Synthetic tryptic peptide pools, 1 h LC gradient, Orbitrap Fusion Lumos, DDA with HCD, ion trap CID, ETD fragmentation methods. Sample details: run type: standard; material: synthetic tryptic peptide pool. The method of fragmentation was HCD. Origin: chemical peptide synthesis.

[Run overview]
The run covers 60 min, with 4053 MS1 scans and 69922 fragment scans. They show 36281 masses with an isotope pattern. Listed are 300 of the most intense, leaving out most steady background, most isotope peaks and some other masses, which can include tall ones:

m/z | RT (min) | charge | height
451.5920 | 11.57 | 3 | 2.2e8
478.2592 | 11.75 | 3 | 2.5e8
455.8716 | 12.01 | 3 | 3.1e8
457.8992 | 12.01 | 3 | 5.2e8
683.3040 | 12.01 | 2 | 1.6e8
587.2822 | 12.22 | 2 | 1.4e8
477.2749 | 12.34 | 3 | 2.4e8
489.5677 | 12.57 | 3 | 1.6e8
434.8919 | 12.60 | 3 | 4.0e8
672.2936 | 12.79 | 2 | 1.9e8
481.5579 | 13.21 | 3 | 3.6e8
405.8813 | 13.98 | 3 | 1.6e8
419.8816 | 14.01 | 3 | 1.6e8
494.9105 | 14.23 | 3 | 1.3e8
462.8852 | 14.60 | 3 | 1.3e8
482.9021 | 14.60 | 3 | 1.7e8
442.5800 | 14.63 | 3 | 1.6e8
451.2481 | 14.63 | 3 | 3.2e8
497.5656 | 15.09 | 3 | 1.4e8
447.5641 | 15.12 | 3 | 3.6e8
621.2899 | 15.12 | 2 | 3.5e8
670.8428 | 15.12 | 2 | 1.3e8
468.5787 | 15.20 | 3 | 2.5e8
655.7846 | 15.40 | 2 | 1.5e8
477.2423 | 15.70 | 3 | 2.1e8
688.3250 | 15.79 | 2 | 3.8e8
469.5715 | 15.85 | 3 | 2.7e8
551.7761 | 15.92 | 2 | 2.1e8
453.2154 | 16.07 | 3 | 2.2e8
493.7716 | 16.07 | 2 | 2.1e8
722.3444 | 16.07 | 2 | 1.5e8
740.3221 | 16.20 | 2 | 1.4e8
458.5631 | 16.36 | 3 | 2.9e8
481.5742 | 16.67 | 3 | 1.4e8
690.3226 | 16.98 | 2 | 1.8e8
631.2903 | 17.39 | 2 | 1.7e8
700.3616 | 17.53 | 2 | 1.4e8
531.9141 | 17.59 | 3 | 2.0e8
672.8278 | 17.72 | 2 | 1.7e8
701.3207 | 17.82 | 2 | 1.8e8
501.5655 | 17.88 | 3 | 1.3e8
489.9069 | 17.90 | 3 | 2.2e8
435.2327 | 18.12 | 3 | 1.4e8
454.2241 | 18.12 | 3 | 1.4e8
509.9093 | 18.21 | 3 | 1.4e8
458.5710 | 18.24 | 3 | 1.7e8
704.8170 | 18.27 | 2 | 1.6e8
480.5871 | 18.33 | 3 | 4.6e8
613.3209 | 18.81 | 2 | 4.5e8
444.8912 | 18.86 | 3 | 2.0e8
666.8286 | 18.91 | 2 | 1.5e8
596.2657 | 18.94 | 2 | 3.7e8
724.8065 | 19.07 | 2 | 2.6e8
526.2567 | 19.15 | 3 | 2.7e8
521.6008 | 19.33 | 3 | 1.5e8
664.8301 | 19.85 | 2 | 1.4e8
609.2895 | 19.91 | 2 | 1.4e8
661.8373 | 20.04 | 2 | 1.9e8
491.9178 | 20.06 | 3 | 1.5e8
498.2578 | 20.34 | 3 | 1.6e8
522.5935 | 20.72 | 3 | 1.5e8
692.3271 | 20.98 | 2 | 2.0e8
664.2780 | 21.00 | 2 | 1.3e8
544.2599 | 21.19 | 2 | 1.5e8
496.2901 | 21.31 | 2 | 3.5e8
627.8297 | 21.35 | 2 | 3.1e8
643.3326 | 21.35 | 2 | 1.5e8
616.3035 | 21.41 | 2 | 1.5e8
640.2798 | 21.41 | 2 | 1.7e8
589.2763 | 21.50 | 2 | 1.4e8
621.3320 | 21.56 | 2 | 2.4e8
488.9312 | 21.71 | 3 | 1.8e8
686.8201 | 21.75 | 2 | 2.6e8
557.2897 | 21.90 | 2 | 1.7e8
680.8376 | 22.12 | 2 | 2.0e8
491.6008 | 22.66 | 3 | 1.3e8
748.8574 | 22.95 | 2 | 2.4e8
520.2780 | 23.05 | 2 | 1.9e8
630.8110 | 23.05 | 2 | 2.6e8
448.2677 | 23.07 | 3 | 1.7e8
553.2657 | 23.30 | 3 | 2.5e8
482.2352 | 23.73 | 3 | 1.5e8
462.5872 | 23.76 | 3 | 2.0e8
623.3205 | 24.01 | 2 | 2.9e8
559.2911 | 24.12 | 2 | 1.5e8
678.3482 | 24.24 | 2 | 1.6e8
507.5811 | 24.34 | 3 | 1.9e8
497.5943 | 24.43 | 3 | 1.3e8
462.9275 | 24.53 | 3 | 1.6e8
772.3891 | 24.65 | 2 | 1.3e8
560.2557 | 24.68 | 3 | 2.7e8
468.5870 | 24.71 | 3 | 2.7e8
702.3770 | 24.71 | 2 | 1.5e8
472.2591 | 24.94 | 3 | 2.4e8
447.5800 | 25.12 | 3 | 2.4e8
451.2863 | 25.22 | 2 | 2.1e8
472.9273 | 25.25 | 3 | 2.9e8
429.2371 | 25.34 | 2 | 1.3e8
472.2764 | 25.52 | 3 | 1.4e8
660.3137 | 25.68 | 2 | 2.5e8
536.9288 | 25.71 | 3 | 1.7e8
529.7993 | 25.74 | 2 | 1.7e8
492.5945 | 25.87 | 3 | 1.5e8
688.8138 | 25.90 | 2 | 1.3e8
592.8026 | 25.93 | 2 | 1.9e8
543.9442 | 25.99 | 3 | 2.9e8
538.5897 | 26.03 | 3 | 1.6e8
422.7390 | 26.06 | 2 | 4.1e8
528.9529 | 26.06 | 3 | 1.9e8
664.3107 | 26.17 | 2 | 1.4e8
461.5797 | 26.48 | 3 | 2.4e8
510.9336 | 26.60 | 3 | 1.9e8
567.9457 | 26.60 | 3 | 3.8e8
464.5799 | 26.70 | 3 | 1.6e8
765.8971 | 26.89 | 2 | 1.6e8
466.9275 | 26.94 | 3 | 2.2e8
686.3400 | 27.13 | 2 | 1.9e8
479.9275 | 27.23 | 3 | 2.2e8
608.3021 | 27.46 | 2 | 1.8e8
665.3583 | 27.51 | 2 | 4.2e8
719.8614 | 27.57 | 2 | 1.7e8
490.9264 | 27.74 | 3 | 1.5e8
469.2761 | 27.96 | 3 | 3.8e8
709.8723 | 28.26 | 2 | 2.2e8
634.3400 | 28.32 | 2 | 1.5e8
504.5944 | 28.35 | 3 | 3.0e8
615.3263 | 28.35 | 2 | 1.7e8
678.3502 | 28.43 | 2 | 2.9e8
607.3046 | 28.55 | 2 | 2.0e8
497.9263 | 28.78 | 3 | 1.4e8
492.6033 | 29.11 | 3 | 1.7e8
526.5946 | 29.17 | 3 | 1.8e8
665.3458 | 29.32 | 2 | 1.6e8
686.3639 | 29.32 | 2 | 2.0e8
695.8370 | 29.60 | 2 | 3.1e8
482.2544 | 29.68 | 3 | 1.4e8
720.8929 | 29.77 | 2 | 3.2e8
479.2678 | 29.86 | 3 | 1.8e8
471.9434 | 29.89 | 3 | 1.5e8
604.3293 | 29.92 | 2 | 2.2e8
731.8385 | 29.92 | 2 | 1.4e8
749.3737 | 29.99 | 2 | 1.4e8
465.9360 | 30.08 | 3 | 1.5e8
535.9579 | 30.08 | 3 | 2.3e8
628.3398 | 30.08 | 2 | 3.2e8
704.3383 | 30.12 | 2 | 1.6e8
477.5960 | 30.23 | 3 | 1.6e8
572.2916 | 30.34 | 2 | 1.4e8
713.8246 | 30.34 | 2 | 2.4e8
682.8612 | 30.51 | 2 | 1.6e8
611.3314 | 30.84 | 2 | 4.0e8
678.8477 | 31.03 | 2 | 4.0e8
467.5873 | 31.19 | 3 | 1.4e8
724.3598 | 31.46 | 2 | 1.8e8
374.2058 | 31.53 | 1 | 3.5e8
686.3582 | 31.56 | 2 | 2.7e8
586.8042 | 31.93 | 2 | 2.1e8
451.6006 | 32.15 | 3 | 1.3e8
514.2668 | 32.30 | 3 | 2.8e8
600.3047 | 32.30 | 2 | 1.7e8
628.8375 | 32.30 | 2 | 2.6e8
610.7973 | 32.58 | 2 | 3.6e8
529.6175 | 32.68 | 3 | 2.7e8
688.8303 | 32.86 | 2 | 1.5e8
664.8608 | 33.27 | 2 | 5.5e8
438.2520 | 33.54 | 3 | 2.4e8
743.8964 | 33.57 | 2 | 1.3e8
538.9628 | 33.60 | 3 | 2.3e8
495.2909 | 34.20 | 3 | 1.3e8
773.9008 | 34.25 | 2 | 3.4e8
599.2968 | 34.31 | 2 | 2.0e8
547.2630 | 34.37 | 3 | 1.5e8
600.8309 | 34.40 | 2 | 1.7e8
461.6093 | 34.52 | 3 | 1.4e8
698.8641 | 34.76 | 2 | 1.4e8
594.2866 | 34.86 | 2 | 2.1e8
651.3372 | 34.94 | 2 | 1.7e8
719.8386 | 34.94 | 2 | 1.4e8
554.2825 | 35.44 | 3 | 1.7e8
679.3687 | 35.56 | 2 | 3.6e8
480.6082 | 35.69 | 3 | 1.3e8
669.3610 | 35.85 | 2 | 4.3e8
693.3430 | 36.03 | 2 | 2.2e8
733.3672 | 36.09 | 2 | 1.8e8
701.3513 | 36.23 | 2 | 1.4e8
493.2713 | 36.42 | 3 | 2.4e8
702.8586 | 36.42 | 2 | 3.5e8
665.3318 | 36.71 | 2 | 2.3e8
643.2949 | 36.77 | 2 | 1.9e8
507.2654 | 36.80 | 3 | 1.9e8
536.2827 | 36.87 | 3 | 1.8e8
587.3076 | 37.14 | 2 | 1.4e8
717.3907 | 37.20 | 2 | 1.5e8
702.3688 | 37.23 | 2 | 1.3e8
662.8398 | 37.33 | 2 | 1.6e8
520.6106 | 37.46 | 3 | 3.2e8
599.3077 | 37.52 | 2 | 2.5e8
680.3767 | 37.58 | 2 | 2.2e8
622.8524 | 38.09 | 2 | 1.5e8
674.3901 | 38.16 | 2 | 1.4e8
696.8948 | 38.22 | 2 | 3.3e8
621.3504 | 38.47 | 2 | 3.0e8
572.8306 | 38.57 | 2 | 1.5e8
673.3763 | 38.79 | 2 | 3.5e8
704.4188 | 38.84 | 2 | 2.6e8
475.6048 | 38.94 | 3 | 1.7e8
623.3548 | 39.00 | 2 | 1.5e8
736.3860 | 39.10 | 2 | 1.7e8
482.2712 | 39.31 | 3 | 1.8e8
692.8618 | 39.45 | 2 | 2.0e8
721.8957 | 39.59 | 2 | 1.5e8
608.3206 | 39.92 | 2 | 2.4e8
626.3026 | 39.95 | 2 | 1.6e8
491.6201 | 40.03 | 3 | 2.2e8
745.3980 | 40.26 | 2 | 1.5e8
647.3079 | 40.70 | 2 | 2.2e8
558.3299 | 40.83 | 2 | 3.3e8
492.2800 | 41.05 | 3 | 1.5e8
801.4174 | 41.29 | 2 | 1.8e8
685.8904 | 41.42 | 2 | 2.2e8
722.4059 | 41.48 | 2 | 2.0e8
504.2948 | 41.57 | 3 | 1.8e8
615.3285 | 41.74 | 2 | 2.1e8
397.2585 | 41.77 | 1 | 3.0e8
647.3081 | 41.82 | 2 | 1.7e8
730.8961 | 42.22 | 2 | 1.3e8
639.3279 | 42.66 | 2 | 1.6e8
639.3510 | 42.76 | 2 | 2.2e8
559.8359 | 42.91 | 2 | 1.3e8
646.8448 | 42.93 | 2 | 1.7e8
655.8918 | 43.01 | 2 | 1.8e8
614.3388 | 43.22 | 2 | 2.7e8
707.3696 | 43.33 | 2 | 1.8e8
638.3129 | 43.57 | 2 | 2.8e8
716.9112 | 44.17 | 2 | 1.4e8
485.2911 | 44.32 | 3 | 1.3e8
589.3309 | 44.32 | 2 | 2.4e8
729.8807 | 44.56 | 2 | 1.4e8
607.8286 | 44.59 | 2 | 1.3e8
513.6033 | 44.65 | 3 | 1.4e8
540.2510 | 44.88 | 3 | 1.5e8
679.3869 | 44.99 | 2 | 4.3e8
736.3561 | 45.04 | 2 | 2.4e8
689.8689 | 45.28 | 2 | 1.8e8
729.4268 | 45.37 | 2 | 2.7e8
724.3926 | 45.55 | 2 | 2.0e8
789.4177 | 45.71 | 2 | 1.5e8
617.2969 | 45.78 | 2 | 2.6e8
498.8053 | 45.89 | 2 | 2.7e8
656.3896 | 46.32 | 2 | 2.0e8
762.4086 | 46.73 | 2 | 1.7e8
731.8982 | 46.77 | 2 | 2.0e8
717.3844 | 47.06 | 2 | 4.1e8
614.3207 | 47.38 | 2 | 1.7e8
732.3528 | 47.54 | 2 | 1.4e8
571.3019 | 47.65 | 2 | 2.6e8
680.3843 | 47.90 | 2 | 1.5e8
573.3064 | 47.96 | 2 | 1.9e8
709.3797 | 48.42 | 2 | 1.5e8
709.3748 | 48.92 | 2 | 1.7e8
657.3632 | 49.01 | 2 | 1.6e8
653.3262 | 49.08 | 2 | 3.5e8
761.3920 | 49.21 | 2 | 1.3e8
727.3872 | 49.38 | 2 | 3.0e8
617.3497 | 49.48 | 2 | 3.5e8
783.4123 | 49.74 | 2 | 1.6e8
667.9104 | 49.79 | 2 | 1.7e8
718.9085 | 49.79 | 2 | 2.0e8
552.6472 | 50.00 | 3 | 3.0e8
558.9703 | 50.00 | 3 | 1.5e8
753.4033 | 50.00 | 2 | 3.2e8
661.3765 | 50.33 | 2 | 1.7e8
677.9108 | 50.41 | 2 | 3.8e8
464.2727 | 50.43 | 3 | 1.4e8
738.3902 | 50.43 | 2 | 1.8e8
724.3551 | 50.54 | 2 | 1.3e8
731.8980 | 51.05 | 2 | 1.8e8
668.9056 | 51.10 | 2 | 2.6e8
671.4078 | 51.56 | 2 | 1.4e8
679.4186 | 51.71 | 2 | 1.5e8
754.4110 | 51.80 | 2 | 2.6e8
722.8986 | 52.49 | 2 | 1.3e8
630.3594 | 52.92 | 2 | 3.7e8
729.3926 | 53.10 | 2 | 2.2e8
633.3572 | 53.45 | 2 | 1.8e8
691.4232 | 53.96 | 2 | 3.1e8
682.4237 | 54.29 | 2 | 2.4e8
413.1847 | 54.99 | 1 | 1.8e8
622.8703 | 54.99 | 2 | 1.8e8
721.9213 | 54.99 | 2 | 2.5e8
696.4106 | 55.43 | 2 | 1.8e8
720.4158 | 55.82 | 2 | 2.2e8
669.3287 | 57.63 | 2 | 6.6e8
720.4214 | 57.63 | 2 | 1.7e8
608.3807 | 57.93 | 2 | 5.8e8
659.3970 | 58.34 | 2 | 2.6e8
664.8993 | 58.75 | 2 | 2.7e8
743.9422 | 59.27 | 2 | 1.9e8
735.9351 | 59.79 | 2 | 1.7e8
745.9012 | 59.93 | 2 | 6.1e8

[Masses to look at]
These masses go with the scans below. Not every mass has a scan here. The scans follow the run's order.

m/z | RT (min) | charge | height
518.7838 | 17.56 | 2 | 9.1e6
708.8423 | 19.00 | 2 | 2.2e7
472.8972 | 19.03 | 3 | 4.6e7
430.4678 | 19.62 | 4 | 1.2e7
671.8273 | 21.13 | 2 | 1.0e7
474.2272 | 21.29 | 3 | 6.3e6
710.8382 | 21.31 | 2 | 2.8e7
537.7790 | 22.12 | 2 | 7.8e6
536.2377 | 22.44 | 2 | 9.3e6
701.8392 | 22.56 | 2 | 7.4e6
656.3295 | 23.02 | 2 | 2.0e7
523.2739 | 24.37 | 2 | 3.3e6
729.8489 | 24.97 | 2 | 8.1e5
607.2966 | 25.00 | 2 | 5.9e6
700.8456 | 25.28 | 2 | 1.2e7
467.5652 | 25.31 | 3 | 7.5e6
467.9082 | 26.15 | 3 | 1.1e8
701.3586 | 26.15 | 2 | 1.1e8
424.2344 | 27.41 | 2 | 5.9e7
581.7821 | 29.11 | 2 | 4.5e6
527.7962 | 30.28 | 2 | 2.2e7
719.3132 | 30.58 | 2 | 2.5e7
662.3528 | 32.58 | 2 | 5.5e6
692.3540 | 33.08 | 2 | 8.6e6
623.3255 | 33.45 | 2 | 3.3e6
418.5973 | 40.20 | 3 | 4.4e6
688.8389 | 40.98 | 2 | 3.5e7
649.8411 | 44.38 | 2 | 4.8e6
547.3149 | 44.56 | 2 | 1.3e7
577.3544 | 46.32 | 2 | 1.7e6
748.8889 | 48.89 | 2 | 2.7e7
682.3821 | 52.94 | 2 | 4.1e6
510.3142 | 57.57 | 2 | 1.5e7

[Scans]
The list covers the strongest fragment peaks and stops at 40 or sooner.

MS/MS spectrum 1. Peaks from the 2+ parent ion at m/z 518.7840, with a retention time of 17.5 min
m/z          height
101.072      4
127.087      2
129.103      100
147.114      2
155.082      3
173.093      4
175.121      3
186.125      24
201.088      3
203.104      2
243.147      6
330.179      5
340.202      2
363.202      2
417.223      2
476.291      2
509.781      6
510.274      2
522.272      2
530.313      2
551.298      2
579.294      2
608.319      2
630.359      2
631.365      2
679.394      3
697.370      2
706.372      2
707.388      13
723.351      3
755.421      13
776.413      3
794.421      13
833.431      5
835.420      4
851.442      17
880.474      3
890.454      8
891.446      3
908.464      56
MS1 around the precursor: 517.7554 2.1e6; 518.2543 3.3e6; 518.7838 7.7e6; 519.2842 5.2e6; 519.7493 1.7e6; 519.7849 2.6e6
Best match: QGPGPGGPKGGK (90%)
Matched peaks: y1-H2O (129.103), y2-H2O (186.125), b11 (890.454), y3-H2O (243.147), precursor-H2O²⁺ (509.781), b10 (833.431), a1 (101.072), b9 (776.413), b11 M+1 (891.446), y1 (147.114), internal-GGPK (340.202), precursor-NH3²⁺ (510.274), b10²⁺ (417.223)

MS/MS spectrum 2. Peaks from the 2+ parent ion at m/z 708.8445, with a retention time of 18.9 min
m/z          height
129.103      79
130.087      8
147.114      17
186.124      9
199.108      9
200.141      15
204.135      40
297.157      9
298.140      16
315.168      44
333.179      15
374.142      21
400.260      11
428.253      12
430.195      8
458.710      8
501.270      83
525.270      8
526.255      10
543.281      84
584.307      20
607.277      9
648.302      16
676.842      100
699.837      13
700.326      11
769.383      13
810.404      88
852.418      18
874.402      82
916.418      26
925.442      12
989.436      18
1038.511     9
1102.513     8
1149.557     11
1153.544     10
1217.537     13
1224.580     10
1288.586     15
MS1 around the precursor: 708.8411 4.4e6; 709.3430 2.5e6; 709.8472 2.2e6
Best match: KADLDPEM[Oxidation]PAEGK (99%)
Matched peaks: precursor-CH4SO²⁺ (676.842), y8-CH4SO (810.404), b5 (543.281), y5 (501.270), y8 (874.402), y1-H2O (129.103), b3 (315.168), y2 (204.135), b8 (916.418), internal-PEM[Oxidation] (374.142), y6-CH4SO (584.307), b8-CH4SO (852.418), y9 (989.436), y1 (147.114), y6 (648.302), b3-NH3 (298.140), b2 (200.141), y12 (1288.586), y3 (333.179), precursor-H2O²⁺ (699.837), y11 (1217.537), b7 (769.383), y9-CH4SO (925.442), b4 (428.253), b11-CH4SO (1149.557), a4 (400.260), precursor-NH3²⁺ (700.326), y11-CH4SO (1153.544), b5-NH3 (526.255), y12-CH4SO (1224.580), b3-H2O (297.157), y10-CH4SO (1038.511), b11²⁺ (607.277), y2-H2O (186.124), y10 (1102.513), b5-H2O (525.270), y1-NH3 (130.087), b8²⁺ (458.710)

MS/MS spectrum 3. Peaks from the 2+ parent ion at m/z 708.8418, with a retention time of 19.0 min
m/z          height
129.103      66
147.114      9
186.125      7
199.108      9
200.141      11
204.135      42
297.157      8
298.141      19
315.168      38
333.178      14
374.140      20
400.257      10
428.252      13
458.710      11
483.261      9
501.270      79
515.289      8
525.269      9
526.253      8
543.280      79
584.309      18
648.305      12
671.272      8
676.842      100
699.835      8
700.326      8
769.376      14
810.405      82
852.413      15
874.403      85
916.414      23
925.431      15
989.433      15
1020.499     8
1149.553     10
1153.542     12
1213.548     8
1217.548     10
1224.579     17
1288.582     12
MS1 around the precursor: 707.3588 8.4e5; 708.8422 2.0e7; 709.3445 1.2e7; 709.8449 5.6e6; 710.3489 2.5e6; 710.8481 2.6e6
Same precursor as scan 2 and at about the same time. The peaks in common include scan 2's y2, y3, y5, y6, y8, y9, y11 and y12.
Best match: KADLDPEM[Oxidation]PAEGK (99%)
Matched peaks: precursor-CH4SO²⁺ (676.842), y8 (874.403), y8-CH4SO (810.405), b5 (543.280), y5 (501.270), y1-H2O (129.103), y2 (204.135), b3 (315.168), b8 (916.414), internal-PEM[Oxidation] (374.140), b3-NH3 (298.141), y6-CH4SO (584.309), y12-CH4SO (1224.579), y9-CH4SO (925.431), b8-CH4SO (852.413), y9 (989.433), b7 (769.376), y3 (333.178), b4 (428.252), y11-CH4SO (1153.542), y6 (648.305), y12 (1288.582), b2 (200.141), b8²⁺ (458.710), y11 (1217.548), a4 (400.257), b11-CH4SO (1149.553), y1 (147.114), b5-H2O (525.269), y5-H2O (483.261), b5-NH3 (526.253), a5 (515.289), b11 (1213.548), b10-CH4SO (1020.499), internal-PEM[Oxidation]PAE (671.272), precursor-H2O²⁺ (699.835), precursor-NH3²⁺ (700.326), b3-H2O (297.157), y2-H2O (186.125)

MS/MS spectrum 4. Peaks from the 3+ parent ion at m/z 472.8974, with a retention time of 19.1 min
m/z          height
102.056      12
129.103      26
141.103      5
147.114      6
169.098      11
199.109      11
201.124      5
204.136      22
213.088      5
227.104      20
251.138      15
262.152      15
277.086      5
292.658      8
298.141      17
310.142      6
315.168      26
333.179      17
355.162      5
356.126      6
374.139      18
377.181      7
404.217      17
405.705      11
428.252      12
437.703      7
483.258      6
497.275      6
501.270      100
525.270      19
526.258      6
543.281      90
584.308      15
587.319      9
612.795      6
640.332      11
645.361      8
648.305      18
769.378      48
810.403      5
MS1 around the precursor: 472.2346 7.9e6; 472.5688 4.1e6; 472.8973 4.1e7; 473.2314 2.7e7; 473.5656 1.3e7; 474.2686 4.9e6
Same neutral mass as scan 3, in a different charge state and at about the same time. The peaks in common include that scan's b4, b5, b7, y1, y2, y3, y5 and y6.
Best match: KADLDPEM[Oxidation]PAEGK (99%)
Matched peaks: y5 (501.270), b5 (543.281), b7 (769.378), b3 (315.168), y1-H2O (129.103), y2 (204.136), internal-PE (227.104), b5-H2O (525.270), internal-PEM[Oxidation] (374.139), y6 (648.305), y4 (404.217), b3-NH3 (298.141), y3 (333.179), y5²⁺ (251.138), y6-CH4SO (584.308), b4 (428.252), E immonium (102.056), y8-CH4SO²⁺ (405.705), internal-PE-CO (199.109), internal-PA (169.098), b6 (640.332), y8²⁺ (437.703), y1 (147.114), b5-NH3 (526.258), y5-H2O (483.258), internal-PEM[Oxidation]-H2O (356.126), y8-CH4SO (810.403), internal-PA-CO (141.103), internal-DP (213.088), internal-EM[Oxidation] (277.086), internal-PAEG (355.162)

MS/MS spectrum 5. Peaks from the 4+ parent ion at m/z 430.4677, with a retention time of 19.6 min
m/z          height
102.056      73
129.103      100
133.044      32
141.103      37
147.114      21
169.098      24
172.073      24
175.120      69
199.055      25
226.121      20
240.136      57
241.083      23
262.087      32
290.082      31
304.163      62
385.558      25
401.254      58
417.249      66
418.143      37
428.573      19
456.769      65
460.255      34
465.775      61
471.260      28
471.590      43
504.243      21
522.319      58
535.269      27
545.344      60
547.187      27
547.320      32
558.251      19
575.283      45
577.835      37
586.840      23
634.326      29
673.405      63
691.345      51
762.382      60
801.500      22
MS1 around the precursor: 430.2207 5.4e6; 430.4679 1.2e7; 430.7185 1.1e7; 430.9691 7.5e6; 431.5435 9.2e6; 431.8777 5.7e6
Best match: C[Carbamidomethyl]EQEELEKQKLER (99%)
Matched peaks: E immonium (102.056), y1 (175.120), y3 (417.249), y7-H2O²⁺ (456.769), y5 (673.405), y2 (304.163), y7²⁺ (465.775), y4 (545.344), y6²⁺ (401.254), y8²⁺ (522.319), b3 (418.143), y9-H2O²⁺ (577.835), a1 (133.044), a2 (262.087), b2 (290.082), b4 (547.187), y9²⁺ (586.840), y6 (801.500)

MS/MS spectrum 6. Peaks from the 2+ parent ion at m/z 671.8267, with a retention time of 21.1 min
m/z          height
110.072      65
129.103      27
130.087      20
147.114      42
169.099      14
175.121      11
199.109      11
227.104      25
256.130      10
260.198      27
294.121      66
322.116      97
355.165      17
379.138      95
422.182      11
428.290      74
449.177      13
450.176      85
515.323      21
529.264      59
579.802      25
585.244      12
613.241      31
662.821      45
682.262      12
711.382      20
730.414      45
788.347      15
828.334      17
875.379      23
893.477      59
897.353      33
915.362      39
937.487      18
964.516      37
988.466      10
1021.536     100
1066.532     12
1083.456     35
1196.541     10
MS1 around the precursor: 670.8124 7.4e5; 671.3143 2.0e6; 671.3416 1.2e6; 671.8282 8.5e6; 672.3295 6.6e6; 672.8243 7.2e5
Best match: SD[Dehydrated]HGAYSQSPAIK (55%) / S[Dehydrated]DHGAYSQSPAIK (35%)
Matched peaks, taking the likeliest candidate: y10 (1021.536), b3 (322.116), b4 (379.138), b5 (450.176), y4 (428.290), a3 (294.121), H immonium (110.072), y8 (893.477), y7 (730.414), precursor-H2O²⁺ (662.821), y1 (147.114), b9 (915.362), y9 (964.516), b11 (1083.456), b9-H2O (897.353), b6 (613.241), y1-H2O (129.103), y2 (260.198), y11²⁺ (579.802), y5 (515.323), y1-NH3 (130.087), b8 (828.334), internal-PA (169.099), b9-H2O²⁺ (449.177), a6 (585.244), b7-H2O (682.262), a5 (422.182), b12 (1196.541), internal-SPA (256.130)

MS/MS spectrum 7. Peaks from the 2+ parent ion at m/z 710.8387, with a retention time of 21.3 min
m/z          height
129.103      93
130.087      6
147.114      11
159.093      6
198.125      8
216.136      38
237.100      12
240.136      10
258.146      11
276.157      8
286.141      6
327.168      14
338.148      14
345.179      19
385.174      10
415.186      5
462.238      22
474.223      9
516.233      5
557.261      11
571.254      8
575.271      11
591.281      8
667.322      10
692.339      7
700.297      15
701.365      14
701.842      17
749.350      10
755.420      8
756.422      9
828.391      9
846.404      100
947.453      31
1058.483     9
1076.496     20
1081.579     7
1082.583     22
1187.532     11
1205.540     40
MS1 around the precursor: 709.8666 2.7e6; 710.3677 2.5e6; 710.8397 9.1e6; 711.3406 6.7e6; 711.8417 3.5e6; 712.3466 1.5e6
Best match: SKEETPGTEWEK (99%)
Matched peaks: y7 (846.404), y1-H2O (129.103), y10 (1205.540), b2 (216.136), y8 (947.453), y3 (462.238), y9 (1076.496), b3 (345.179), internal-PGTEWE (700.297), b3-H2O (327.168), b5-H2O (557.261), y1 (147.114), y2-H2O (258.146), b5 (575.271), y10-H2O (1187.532), y6 (749.350), y11²⁺ (667.322), internal-ETPG (385.174), y7-H2O (828.391), b4 (474.223), y9-H2O (1058.483), internal-PGTEW (571.254), b2-H2O (198.125), y2 (276.157), y4 (591.281), y1-NH3 (130.087), W immonium (159.093)

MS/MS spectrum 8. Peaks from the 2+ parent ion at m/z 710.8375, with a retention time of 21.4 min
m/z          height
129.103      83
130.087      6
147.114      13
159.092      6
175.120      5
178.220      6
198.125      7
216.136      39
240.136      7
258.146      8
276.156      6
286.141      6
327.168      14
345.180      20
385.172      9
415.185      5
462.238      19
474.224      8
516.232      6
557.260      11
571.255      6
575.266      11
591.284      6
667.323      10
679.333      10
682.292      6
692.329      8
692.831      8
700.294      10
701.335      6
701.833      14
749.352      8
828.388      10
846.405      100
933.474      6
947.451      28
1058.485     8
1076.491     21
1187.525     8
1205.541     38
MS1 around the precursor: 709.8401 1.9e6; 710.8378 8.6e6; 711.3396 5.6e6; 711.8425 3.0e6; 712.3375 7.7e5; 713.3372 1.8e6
Same precursor as scan 7 and at about the same time. The peaks in common include scan 7's y3, y4, y6, y7, y8, y9, y10 and y11²⁺.
Best match: SKEETPGTEWEK (99%)
Matched peaks: y7 (846.405), y1-H2O (129.103), b2 (216.136), y10 (1205.541), y8 (947.451), y9 (1076.491), b3 (345.180), y3 (462.238), b3-H2O (327.168), precursor-H2O²⁺ (701.833), y1 (147.114), b5 (575.266), b5-H2O (557.260), internal-PGTEWE (700.294), y11²⁺ (667.323), y7-H2O (828.388), internal-ETPG (385.172), y2-H2O (258.146), b4 (474.224), y10-H2O (1187.525), y9-H2O (1058.485), y6 (749.352), y5 (692.329), b2-H2O (198.125), W immonium (159.092), y1-NH3 (130.087), y4 (591.284), internal-PGTEW (571.255), y2 (276.156)

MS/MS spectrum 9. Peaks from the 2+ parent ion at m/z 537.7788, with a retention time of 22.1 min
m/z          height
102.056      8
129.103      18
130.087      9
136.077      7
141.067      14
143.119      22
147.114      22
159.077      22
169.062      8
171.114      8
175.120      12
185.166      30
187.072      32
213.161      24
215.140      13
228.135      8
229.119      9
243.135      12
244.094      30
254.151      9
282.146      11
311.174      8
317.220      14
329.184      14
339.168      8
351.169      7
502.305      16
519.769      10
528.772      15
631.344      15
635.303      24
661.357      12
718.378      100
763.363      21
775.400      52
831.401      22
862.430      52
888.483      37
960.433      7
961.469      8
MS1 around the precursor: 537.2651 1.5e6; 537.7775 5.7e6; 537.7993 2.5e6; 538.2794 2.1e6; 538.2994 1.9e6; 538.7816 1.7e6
Best match: EGLGSEGQGIK (99%)
Matched peaks: y7 (718.378), y8 (775.400), y9 (888.483), b2 (187.072), a2 (159.077), y1 (147.114), internal-GL-CO (143.119), y1-H2O (129.103), y5 (502.305), precursor-H2O²⁺ (528.772), y6 (631.344), y3 (317.220), b3-H2O (282.146), y1-NH3 (130.087), b2-H2O (169.062), a1 (102.056), internal-GL (171.114), internal-GLG (228.135), b4-H2O (339.168)

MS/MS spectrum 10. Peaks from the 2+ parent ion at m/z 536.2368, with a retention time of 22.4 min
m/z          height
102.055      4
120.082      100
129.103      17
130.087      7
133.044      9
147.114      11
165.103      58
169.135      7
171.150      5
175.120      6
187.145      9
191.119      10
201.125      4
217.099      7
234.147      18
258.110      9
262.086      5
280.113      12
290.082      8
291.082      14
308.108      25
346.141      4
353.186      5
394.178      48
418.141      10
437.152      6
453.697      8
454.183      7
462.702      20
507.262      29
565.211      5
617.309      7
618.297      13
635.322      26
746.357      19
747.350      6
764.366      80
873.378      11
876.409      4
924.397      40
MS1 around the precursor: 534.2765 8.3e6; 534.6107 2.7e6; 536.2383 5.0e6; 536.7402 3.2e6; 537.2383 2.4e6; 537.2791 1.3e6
Best match: FC[Carbamidomethyl]EQIC[Carbamidomethyl]SK (99%)
Matched peaks: F immonium (120.082), y6 (764.366), y3 (394.178), y7 (924.397), y4 (507.262), y5 (635.322), b2 (308.108), y7²⁺ (462.702), y6-H2O (746.357), y2 (234.147), y1-H2O (129.103), y5-NH3 (618.297), a2 (280.113), y1 (147.114), internal-C[Carbamidomethyl]EQ (418.141), C(cam) immonium (133.044), internal-EQ (258.110), y7-H2O²⁺ (453.697), internal-C[Carbamidomethyl]E (290.082), y5-H2O (617.309), y1-NH3 (130.087), y6-H2O M+1 (747.350), b3 (437.152), b4 (565.211), internal-C[Carbamidomethyl]E-CO (262.086), E immonium (102.055)

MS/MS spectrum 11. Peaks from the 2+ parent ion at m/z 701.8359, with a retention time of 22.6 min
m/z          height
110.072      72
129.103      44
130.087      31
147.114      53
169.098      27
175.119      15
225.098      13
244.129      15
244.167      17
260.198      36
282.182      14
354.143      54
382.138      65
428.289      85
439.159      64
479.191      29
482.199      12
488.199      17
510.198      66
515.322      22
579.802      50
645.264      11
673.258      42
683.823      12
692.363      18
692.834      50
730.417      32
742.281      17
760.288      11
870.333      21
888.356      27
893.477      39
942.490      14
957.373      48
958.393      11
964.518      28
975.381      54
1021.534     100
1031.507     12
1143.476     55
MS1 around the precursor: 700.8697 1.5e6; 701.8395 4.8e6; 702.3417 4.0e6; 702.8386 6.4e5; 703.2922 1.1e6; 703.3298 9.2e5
Best match: [Acetyl]-SDHGAYSQSPAIK (85%)
Matched peaks: y10 (1021.534), y4 (428.289), H immonium (110.072), b5 (510.198), b3 (382.138), b4 (439.159), b11 (1143.476), b9 (975.381), a3 (354.143), y1 (147.114), precursor-H2O²⁺ (692.834), y11²⁺ (579.802), b9-H2O (957.373), y1-H2O (129.103), b6 (673.258), y8 (893.477), y2 (260.198), y7 (730.417), y1-NH3 (130.087), b9-H2O²⁺ (479.191), y9 (964.518), b8 (888.356), internal-PA (169.098), y5 (515.322), b8-H2O (870.333), b9²⁺ (488.199), b7-H2O (742.281), internal-PAI (282.182), a5 (482.199), a6 (645.264), b7 (760.288)

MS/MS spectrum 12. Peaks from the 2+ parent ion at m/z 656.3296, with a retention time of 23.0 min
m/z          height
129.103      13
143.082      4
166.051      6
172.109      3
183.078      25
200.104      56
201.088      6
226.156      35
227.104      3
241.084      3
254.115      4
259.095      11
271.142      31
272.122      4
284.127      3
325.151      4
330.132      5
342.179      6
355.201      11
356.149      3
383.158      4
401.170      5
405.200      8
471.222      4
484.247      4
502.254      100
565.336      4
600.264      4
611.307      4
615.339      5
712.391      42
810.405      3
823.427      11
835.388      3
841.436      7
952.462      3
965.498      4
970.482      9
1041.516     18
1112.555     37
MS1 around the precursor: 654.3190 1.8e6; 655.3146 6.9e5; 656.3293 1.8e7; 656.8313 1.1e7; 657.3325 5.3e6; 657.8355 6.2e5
Best match: AQAAEEPLPKEE (99%)
Matched peaks: y4 (502.254), b2 (200.104), y6 (712.391), y10 (1112.555), internal-PK (226.156), b3 (271.142), b2-NH3 (183.078), y9 (1041.516), y7-H2O (823.427), y2-H2O (259.095), internal-PKE (355.201), y8 (970.482), y3 (405.200), y7 (841.436), internal-AE (201.088), b4 (342.179), internal-AAEE (401.170), y5 (615.339), internal-AEE (330.132), y4-H2O (484.247), b3-NH3 (254.115), internal-AAE (272.122), b6 (600.264), internal-AA (143.082), b4-NH3 (325.151), internal-PLPKE (565.336), b5 (471.222), internal-EEP (356.149), b8 (810.405), y8-H2O (952.462), a2 (172.109), internal-EP (227.104)

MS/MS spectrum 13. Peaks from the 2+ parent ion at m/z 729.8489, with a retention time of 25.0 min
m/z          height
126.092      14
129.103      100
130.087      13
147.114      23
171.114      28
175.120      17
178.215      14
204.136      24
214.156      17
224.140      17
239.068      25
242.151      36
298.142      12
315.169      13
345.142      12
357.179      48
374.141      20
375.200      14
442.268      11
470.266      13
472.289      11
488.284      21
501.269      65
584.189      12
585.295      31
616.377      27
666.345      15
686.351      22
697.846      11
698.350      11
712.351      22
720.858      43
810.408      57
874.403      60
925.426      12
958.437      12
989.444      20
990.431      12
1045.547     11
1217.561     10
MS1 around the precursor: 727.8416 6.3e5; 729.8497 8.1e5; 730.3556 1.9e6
Relative to scan 2, the neutral mass is about 42.01 Da heavier. Shared peaks include scan 2's y1, y2, y5, y8, y9 and y11. Moved by the same mass: that scan's b2 to 242.151, b3 to 357.179, b4 to 470.266, b5 to 585.295, b8 to 958.437.
Best match: [Acetyl]-KADLDPEM[Oxidation]PAEGK (85%)
Matched peaks: y1-H2O (129.103), y5 (501.269), y8 (874.403), y8-CH4SO (810.408), b3 (357.179), precursor-H2O²⁺ (720.858), b2 (242.151), b5 (585.295), b1 (171.114), y2 (204.136), y1 (147.114), y9 (989.444), internal-PEM[Oxidation] (374.141), b2-H2O (224.140), a2 (214.156), y1-NH3 (130.087), y3-H2O (315.169), b4 (470.266), y9 M+1 (990.431), b8 (958.437), y9-CH4SO (925.426), internal-PAE (298.142), precursor-CH4SO²⁺ M+1 (698.350), a4 (442.268), precursor-CH4SO²⁺ (697.846), y11 (1217.561)

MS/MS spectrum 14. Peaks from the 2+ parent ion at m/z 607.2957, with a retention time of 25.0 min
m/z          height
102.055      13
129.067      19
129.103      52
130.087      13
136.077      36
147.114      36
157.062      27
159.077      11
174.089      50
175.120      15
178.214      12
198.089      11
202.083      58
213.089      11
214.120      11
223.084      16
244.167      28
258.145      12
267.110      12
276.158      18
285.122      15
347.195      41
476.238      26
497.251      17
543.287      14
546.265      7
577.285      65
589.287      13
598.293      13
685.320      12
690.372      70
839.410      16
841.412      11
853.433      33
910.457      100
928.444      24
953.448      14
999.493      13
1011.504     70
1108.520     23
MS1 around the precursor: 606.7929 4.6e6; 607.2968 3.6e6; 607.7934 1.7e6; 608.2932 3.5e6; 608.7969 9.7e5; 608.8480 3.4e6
Best match: no confident match

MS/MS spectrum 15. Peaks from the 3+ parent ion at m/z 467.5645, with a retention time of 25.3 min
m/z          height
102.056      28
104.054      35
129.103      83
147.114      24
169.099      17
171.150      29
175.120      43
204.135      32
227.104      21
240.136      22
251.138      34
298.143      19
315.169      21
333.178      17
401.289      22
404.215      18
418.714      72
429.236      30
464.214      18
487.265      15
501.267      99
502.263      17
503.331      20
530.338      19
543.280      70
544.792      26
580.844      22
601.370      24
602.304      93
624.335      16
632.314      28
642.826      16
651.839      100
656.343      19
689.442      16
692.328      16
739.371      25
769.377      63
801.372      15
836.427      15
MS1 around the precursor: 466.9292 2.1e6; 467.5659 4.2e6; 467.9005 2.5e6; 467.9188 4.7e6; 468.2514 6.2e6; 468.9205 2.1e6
Relative to scan 3, this peptide measures about 16.00 Da lighter. The peaks in common include that scan's b3, b5, b7, y1, y2, y3 and y5. Moved by the same mass: scan 3's y6 to 632.314.
Best match: KADLDPEMPAEGK (99%)
Matched peaks: y5 (501.267), y1-H2O (129.103), b5 (543.280), b7 (769.377), M immonium (104.054), y5²⁺ (251.138), y2 (204.135), y6 (632.314), E immonium (102.056), y1 (147.114), b3 (315.169), b3-NH3 (298.143), y4 (404.215), y3 (333.178), y5 M+1 (502.263)

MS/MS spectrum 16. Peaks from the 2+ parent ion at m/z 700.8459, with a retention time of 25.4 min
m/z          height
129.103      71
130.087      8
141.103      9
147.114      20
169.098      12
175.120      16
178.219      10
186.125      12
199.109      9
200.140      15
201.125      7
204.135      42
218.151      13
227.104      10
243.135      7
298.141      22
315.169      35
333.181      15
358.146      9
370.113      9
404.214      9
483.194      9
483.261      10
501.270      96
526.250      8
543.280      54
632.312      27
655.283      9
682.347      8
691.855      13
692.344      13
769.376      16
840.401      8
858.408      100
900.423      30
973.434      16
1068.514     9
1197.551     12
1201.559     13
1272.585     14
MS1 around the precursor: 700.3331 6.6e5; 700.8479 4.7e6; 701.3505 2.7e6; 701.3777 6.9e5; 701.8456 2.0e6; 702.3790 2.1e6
The same neutral mass as scan 15, at another charge and at about the same time. Recurring here: that scan's b5, b7, y1, y2, y3, y4, y5 and y6.
Best match: KADLDPEMPAEGK (99%)
Matched peaks: y8 (858.408), y5 (501.270), y1-H2O (129.103), b5 (543.280), y2 (204.135), b3 (315.169), b8 (900.423), y6 (632.312), b3-NH3 (298.141), y1 (147.114), b7 (769.376), y9 (973.434), b2 (200.140), y3 (333.181), y12 (1272.585), y11 (1201.559), b11 (1197.551), internal-PA (169.098), y2-H2O (186.125), internal-PE (227.104), y5-H2O (483.261), internal-PEM (358.146), b10 (1068.514), y4 (404.214), internal-PE-CO (199.109), internal-PEMPAE (655.283), internal-PA-CO (141.103), y1-NH3 (130.087), y8-H2O (840.401), b5-NH3 (526.250)

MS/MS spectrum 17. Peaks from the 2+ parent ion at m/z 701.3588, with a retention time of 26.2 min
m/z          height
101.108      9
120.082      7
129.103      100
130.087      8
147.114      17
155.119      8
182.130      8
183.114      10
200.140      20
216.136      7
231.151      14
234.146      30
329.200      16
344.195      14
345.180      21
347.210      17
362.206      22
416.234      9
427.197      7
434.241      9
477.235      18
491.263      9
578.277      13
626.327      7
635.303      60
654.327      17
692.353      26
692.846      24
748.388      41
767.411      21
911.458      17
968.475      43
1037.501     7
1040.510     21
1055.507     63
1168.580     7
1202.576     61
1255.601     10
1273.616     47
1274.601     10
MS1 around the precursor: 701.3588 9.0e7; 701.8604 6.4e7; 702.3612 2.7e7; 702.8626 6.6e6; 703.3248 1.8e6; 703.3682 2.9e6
Best match: KAFSGYLGTDQSK (99%)
Matched peaks: y1-H2O (129.103), y10 (1055.507), y11 (1202.576), y6 (635.303), y12 (1273.616), y9 (968.475), y7 (748.388), y2 (234.146), precursor-H2O²⁺ (692.353), precursor-NH3²⁺ (692.846), y3 (362.206), b10 (1040.510), y3-NH3 (345.180), b7 (767.411), b2 (200.140), y4 (477.235), y1 (147.114), b6 (654.327), y8 (911.458), b3 (347.210), b3-H2O (329.200), y3-H2O (344.195), y5 (578.277), b2-NH3 (183.114), y12 M+1 (1274.601), b12 (1255.601), a1 (101.108), b4-H2O (416.234), b5 (491.263), b4 (434.241), b2-H2O (182.130), y1-NH3 (130.087), b11 (1168.580), a6 (626.327), F immonium (120.082), y10-H2O (1037.501), y2-H2O (216.136)

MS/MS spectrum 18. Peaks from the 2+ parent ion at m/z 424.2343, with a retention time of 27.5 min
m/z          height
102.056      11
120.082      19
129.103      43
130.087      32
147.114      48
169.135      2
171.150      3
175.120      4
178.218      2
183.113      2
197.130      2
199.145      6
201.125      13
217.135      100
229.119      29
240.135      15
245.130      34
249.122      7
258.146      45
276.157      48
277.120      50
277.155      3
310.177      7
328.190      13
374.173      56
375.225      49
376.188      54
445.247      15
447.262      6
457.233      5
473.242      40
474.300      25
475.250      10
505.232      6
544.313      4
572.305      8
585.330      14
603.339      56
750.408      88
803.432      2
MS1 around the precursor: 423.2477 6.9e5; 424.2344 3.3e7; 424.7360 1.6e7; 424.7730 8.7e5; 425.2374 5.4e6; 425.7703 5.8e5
Best match: PFEVVEK (99%)
Matched peaks: a2 (217.135), y6 (750.408), y5 (603.339), b3 (374.173), internal-FEV (376.188), internal-FE (277.120), y3 (375.225), y2 (276.157), y1 (147.114), y2-H2O (258.146), y1-H2O (129.103), b4 (473.242), b2 (245.130), y1-NH3 (130.087), internal-EV (229.119), y4 (474.300), F immonium (120.082), a4 (445.247), y5-H2O (585.330), internal-EV-CO (201.125), internal-EVV (328.190), E immonium (102.056), b5 (572.305), internal-FE-CO (249.122), internal-EVV-H2O (310.177), internal-VV (199.145), internal-EVVE (457.233), a5 (544.313), internal-VV-CO (171.150), y2 M+1 (277.155)

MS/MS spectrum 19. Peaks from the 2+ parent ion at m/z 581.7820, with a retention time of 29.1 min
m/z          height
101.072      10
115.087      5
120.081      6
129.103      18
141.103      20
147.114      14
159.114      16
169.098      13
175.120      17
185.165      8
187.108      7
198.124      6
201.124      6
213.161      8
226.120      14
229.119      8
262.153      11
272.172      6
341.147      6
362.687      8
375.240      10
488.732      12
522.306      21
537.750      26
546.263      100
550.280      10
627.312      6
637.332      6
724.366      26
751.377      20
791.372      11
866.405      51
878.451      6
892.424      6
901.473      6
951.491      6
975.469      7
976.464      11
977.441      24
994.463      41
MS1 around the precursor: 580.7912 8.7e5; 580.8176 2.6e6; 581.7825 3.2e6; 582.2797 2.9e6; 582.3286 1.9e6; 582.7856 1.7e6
Best match: APQDNDFLSR (99%)
Matched peaks: y9²⁺ (546.263), y7 (866.405), y8 (994.463), y9-NH3²⁺ (537.750), y8-NH3 (977.441), y4 (522.306), y6 (751.377), a2 (141.103), y1 (175.120), internal-PQ (226.120), b2 (169.098), y8-H2O²⁺ (488.732), y2 (262.153), y3 (375.240), Q immonium (101.072), internal-LS (201.124), F immonium (120.081), y5 (637.332), internal-PQD (341.147), internal-PQ-CO (198.124)

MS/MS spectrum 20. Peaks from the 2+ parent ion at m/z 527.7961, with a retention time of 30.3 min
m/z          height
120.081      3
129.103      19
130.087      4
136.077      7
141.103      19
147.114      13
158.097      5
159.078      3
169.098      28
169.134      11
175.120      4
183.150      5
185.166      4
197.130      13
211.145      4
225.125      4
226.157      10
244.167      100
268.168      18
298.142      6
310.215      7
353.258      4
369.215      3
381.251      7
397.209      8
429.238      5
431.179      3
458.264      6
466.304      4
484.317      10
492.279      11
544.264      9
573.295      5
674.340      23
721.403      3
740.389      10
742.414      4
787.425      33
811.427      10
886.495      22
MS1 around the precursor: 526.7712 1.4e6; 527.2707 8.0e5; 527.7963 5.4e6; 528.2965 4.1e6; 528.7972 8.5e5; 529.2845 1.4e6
Best match: IPGIDLSDPK (98%)
Matched peaks: y2 (244.167), y7 (787.425), y6 (674.340), y1-H2O (129.103), b3 (268.168), y1 (147.114), b8 (811.427), y2-H2O (226.157), b4 (381.251), internal-IDLS (429.238), a2 (183.150), a4 (353.258), b2 (211.145), y1-NH3 (130.087), internal-DLSD (431.179)

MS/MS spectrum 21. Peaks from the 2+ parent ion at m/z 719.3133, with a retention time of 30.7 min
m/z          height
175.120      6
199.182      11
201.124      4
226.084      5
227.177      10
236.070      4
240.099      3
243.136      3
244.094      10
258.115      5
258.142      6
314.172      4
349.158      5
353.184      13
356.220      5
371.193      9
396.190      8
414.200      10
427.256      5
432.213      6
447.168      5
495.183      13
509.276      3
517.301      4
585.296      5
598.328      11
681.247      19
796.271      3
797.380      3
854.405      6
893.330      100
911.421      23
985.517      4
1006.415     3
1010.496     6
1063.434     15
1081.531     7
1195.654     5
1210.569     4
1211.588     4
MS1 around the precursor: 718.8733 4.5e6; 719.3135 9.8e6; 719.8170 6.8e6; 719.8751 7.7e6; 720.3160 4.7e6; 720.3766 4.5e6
Best match: SSSLGIPDADC[Carbamidomethyl]C[Carbamidomethyl]R (99%)
Matched peaks: y7 (893.330), y5 (681.247), y9 (1063.434), y3 (495.183), b3-H2O (244.094), b5-H2O (414.200), b5 (432.213), y1 (175.120), internal-SLG (258.142), y7²⁺ (447.168), internal-SL (201.124), y8 (1006.415), y6 (796.271)

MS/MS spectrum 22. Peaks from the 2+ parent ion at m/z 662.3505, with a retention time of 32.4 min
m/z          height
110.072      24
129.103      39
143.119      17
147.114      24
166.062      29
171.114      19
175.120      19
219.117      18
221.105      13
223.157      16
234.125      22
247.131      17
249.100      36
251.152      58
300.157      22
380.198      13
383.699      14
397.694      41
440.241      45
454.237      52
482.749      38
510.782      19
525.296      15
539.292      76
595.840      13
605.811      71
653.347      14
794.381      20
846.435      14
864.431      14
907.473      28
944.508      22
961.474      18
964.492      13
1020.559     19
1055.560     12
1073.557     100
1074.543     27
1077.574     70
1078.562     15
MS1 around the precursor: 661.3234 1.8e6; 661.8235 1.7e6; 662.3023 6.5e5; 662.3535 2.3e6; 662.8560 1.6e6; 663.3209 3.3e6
Best match: IHEEREILGLD (99%)
Matched peaks: y9 (1073.557), b9²⁺ (539.292), y10²⁺ (605.811), b9 (1077.574), b2 (251.152), b7²⁺ (454.237), b6²⁺ (397.694), b7 (907.473), y9 M+1 (1074.543), H immonium (110.072), y8 (944.508), b6 (794.381), b8²⁺ (510.782), internal-LG (171.114), b8 (1020.559), internal-LG-CO (143.119), y2 (247.131), a2 (223.157), b9 M+1 (1078.562), precursor-H2O²⁺ (653.347), b3 (380.198), b10²⁺ (595.840), y9-H2O (1055.560)

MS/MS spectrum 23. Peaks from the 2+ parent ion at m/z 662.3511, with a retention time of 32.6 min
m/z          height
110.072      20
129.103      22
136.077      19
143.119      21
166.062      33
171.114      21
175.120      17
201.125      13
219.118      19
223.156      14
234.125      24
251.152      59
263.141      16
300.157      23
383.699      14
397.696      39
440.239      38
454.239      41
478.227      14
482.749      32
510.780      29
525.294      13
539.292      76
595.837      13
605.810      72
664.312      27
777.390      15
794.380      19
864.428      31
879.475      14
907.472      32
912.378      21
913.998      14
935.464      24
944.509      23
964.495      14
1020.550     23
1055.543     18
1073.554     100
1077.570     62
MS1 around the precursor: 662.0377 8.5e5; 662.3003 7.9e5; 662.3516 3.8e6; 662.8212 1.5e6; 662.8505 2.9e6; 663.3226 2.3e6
Same precursor as scan 22 and at about the same time. The peaks in common include scan 22's b8, b8²⁺, b9, b9²⁺, b10²⁺, y8, y9 and y10²⁺.
Best match: IHEEREILGLD (99%)
Matched peaks: y9 (1073.554), b9²⁺ (539.292), y10²⁺ (605.810), b9 (1077.570), b2 (251.152), b7²⁺ (454.239), b6²⁺ (397.696), b7 (907.472), b8²⁺ (510.780), b8 (1020.550), y8 (944.509), internal-LG (171.114), internal-LG-CO (143.119), H immonium (110.072), b6 (794.380), y9-H2O (1055.543), a2 (223.156), a7 (879.475), b10²⁺ (595.837)

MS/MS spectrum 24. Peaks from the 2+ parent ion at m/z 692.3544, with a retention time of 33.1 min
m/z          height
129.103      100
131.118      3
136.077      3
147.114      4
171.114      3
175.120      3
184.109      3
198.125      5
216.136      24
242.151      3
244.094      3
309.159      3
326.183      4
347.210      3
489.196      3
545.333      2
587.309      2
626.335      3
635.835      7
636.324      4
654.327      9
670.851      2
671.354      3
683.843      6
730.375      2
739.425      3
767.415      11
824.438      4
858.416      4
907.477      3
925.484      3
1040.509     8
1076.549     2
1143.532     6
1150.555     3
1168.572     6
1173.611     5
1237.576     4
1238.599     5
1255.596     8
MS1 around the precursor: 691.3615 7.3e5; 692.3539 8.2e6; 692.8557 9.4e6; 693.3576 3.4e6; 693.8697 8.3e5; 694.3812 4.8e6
Against scan 17, the neutral mass is about 18.01 Da lighter. Shared peaks include that scan's b3, b6, b7, b10, b11 and y1. Shifted by that mass: that scan's y2 to 216.136, y7 to 730.375, y12 to 1255.596.
Best match: KAFSGYLGTDQS[Dehydrated]K (90%)
Matched peaks: y1-H2O (129.103), y2 (216.136), b7 (767.415), b6 (654.327), y12 (1255.596), b10 (1040.509), b11 (1168.572), precursor-NH3²⁺ (683.843), y2-H2O (198.125), y1 (147.114), b8 (824.438), b6-H2O (636.324), y3-H2O (326.183), a7 (739.425), internal-DQ (244.094), b9 (925.484), a6 (626.335), b11-H2O (1150.555), b3 (347.210), internal-LG (171.114), Y immonium (136.077), b9-H2O (907.477), y7 (730.375)

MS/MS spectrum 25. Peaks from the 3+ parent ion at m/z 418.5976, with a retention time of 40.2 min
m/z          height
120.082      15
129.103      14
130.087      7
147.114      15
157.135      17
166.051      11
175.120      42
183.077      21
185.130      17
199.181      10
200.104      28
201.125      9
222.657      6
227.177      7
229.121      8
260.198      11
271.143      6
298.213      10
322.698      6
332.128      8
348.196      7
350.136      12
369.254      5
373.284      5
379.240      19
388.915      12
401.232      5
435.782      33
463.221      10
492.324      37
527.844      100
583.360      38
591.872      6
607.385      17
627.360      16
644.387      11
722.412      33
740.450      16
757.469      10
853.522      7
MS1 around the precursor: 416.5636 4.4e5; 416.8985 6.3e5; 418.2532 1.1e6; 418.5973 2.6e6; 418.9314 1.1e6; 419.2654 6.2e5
Best match: AQALLLAELRR (99%)
Matched peaks: y9²⁺ (527.844), y1 (175.120), y10-NH3²⁺ (583.360), y8²⁺ (492.324), y7²⁺ (435.782), b2 (200.104), b2-NH3 (183.077), y6²⁺ (379.240), internal-AL-CO (157.135), internal-AL (185.130), y6-NH3 (740.450), y5-NH3 (627.360), y5 (644.387), internal-ALL (298.213), internal-LL-CO (199.181), y6 (757.469), internal-LL (227.177), y10²⁺ (591.872), y3²⁺ (222.657), b3 (271.143), y5²⁺ (322.698)

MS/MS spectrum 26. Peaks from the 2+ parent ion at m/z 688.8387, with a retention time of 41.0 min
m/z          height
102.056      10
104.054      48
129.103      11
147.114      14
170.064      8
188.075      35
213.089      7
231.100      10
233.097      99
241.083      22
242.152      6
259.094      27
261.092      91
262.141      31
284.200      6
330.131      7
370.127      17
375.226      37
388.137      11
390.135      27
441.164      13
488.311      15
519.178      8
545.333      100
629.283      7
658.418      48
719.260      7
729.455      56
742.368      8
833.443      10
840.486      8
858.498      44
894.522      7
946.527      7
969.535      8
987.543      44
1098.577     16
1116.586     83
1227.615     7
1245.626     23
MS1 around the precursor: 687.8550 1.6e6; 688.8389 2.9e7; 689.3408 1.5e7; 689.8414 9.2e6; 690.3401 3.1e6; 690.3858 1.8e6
Best match: EEEEEAIGLLDK as its M+2 isotope (90%)
Matched peaks: y5 (545.333), y10 (1116.586), y7 (729.455), y6 (658.418), y8 (858.498), y9 (987.543), y3 (375.226), y2 (262.141), b2 (259.094), y11 (1245.626), b2-H2O (241.083), b3-H2O (370.127), y10-H2O (1098.577), y4 (488.311), y1 (147.114), b3 (388.137), y1-H2O (129.103), a2 (231.100), a1 (102.056), y8-H2O (840.486), y9-H2O (969.535), internal-EEA (330.131), y11-H2O (1227.615), internal-AIG (242.152), internal-IGL (284.200)

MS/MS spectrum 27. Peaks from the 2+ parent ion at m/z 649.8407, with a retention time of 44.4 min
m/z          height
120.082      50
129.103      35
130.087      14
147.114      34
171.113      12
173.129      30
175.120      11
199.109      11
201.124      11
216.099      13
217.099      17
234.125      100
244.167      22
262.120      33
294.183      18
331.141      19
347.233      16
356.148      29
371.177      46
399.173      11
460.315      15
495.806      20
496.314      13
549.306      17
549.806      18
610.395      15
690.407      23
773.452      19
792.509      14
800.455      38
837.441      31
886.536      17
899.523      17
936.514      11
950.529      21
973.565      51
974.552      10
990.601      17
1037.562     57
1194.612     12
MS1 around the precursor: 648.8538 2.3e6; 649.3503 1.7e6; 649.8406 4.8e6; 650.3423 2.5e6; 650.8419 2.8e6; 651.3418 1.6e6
Best match: NFSLM[Oxidation]TELSIK (99%)
Matched peaks: a2 (234.125), y9 (1037.562), y9-CH4SO (973.565), F immonium (120.082), y1-H2O (129.103), y1 (147.114), b2 (262.120), y7 (837.441), internal-SL-CO (173.129), y6 (690.407), y8 (950.529), b3-H2O (331.141), y7-CH4SO (773.452), y8-CH4SO (886.536), y3 (347.233), y4 (460.315), y1-NH3 (130.087), internal-SL (201.124)

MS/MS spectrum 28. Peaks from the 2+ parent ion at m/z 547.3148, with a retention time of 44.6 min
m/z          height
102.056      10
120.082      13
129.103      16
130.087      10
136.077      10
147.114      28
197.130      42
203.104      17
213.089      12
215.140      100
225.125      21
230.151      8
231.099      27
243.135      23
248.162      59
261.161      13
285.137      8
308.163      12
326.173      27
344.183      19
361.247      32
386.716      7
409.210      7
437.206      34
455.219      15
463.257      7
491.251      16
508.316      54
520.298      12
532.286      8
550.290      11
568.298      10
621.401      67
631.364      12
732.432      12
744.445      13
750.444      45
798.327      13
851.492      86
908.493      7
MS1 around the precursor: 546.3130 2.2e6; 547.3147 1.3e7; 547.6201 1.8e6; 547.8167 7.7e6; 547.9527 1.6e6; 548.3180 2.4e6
Best match: ELTELFITK (99%)
Matched peaks: a2 (215.140), y7 (851.492), y5 (621.401), y2 (248.162), y4 (508.316), y6 (750.444), y3 (361.247), y1 (147.114), b3-H2O (326.173), internal-TE (231.099), b2 (243.135), b2-H2O (225.125), b3 (344.183), internal-TE-CO (203.104), y1-H2O (129.103), internal-TELF (491.251), b4-H2O (455.219), internal-LF (261.161), F immonium (120.082), y6-H2O (732.432), internal-TE-H2O (213.089), b5-H2O (568.298), y1-NH3 (130.087), a1 (102.056), y2-H2O (230.151)

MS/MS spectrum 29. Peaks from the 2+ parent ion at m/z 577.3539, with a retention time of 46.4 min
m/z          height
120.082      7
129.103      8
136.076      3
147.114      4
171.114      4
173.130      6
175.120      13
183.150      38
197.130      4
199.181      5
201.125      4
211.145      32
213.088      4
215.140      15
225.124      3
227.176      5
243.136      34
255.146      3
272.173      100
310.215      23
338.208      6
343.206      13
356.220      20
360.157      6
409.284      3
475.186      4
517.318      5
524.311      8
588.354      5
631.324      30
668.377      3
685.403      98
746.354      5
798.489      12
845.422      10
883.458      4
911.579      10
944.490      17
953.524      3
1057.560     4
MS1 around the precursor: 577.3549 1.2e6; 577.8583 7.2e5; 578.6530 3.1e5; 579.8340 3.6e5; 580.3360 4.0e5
Best match: ELLLPAAASLR (99%)
Matched peaks: y7 (685.403), internal-LP-CO (183.150), b2 (243.136), internal-LP (211.145), b3 (356.220), a2 (215.140), y1 (175.120), y7²⁺ (343.206), y8 (798.489), y9 (911.579), b3-H2O (338.208), internal-SL-CO (173.130), y6 (588.354), internal-LL-CO (199.181), y5 (517.318), internal-LL (227.176), internal-SL (201.125), b2-H2O (225.124), y7-NH3 (668.377)

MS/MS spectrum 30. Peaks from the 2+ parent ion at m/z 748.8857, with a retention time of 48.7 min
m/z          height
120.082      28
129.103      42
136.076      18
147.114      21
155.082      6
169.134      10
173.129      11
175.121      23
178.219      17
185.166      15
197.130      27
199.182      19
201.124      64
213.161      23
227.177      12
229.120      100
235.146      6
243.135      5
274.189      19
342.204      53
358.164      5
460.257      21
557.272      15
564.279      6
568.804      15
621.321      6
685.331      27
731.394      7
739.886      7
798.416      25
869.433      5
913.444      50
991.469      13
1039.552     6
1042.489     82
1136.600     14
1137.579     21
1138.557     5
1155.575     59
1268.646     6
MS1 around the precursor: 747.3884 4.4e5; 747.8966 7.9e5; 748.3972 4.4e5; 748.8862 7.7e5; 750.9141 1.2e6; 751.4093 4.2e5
Best match: DLLLEDLQD[Dehydrated]GEVR (90%)
Matched peaks: b2 (229.120), y9 (1042.489), a2 (201.124), y10 (1155.575), b3 (342.204), y8 (913.444), y6 (685.331), y7 (798.416), y1 (175.121), y4 (460.257), y2 (274.189), internal-LL-CO (199.182), y5 (557.272), internal-LL (227.177), precursor-H2O²⁺ (739.886), y11 (1268.646), internal-LE (243.135), internal-LED (358.164), y10-NH3 (1138.557)

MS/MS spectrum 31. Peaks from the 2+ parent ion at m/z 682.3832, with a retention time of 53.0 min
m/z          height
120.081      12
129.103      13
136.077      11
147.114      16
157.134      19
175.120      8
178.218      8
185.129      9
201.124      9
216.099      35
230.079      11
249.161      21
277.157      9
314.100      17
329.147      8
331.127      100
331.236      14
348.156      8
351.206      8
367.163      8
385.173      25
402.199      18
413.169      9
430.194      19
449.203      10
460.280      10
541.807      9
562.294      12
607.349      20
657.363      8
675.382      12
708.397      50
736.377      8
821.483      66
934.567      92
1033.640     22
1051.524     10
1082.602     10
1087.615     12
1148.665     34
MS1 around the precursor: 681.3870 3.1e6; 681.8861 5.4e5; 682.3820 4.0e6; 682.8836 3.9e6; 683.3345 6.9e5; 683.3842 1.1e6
Best match: TNDVLLTFEALK (99%)
Matched peaks: b3 (331.127), y8 (934.567), y7 (821.483), y6 (708.397), b2 (216.099), y10 (1148.665), y9 (1033.640), y5 (607.349), b4 (430.194), internal-AL-CO (157.134), a4 (402.199), b3-NH3 (314.100), y1 (147.114), y3 (331.236), y1-H2O (129.103), F immonium (120.081), internal-ND (230.079), y4 (460.280), internal-TFEA (449.203), b4-NH3 (413.169), internal-AL (185.129), internal-FEA (348.156), internal-NDV (329.147)

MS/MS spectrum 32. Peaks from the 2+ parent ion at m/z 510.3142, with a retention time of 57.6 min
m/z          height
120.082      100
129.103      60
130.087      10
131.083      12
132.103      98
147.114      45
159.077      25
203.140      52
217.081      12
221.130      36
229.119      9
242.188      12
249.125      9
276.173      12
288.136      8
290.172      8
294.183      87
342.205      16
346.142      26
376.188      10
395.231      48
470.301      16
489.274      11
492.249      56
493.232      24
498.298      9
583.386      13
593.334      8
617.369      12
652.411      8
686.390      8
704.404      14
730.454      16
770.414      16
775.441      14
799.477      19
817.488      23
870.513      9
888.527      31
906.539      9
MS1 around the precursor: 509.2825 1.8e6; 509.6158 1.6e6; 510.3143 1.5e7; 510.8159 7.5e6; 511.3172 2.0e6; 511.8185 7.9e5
Best match: IKLDLFSAL (99%)
Matched peaks: F immonium (120.082), y1 (132.103), y2 (203.140), b8 (888.527), internal-SA (159.077), b7 (817.488), b7-H2O (799.477), b4 (470.301), internal-LDL (342.205), b6 (730.454), b5 (583.386), internal-SA-CO (131.083), b2 (242.188), internal-LDLF (489.274), internal-DLF (376.188), b8-H2O (870.513), y8 (906.539), internal-LD (229.119), y3 (290.172)

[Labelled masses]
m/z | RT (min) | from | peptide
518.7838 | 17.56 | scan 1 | QGPGPGGPKGGK
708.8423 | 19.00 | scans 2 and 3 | KADLDPEM[Oxidation]PAEGK
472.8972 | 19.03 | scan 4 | KADLDPEM[Oxidation]PAEGK
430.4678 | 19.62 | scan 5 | C[Carbamidomethyl]EQEELEKQKLER
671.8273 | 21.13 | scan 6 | SD[Dehydrated]HGAYSQSPAIK (site uncertain)
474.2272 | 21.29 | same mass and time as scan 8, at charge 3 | SKEETPGTEWEK
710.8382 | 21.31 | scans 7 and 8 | SKEETPGTEWEK
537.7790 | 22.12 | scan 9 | EGLGSEGQGIK
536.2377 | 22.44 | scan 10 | FC[Carbamidomethyl]EQIC[Carbamidomethyl]SK
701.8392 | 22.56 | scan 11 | [Acetyl]-SDHGAYSQSPAIK
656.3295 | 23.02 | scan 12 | AQAAEEPLPKEE
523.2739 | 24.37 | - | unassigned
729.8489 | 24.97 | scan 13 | [Acetyl]-KADLDPEM[Oxidation]PAEGK
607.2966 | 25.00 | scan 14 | unassigned
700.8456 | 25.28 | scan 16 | KADLDPEMPAEGK
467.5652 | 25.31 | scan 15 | KADLDPEMPAEGK
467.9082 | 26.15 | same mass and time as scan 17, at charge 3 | KAFSGYLGTDQSK
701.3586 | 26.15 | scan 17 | KAFSGYLGTDQSK
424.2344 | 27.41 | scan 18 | PFEVVEK
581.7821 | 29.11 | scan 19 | APQDNDFLSR
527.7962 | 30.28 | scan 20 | IPGIDLSDPK
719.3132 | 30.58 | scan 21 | SSSLGIPDADC[Carbamidomethyl]C[Carbamidomethyl]R
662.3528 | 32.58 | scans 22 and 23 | IHEEREILGLD
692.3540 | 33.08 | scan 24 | KAFSGYLGTDQS[Dehydrated]K
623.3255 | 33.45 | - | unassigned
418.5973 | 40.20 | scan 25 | AQALLLAELRR
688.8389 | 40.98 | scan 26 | EEEEEAIGLLDK as its M+2 isotope
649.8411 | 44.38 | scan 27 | NFSLM[Oxidation]TELSIK
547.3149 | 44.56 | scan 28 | ELTELFITK
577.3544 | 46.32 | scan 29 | ELLLPAAASLR
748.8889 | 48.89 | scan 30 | DLLLEDLQD[Dehydrated]GEVR
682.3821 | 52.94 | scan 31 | TNDVLLTFEALK
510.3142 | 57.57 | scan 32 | IKLDLFSAL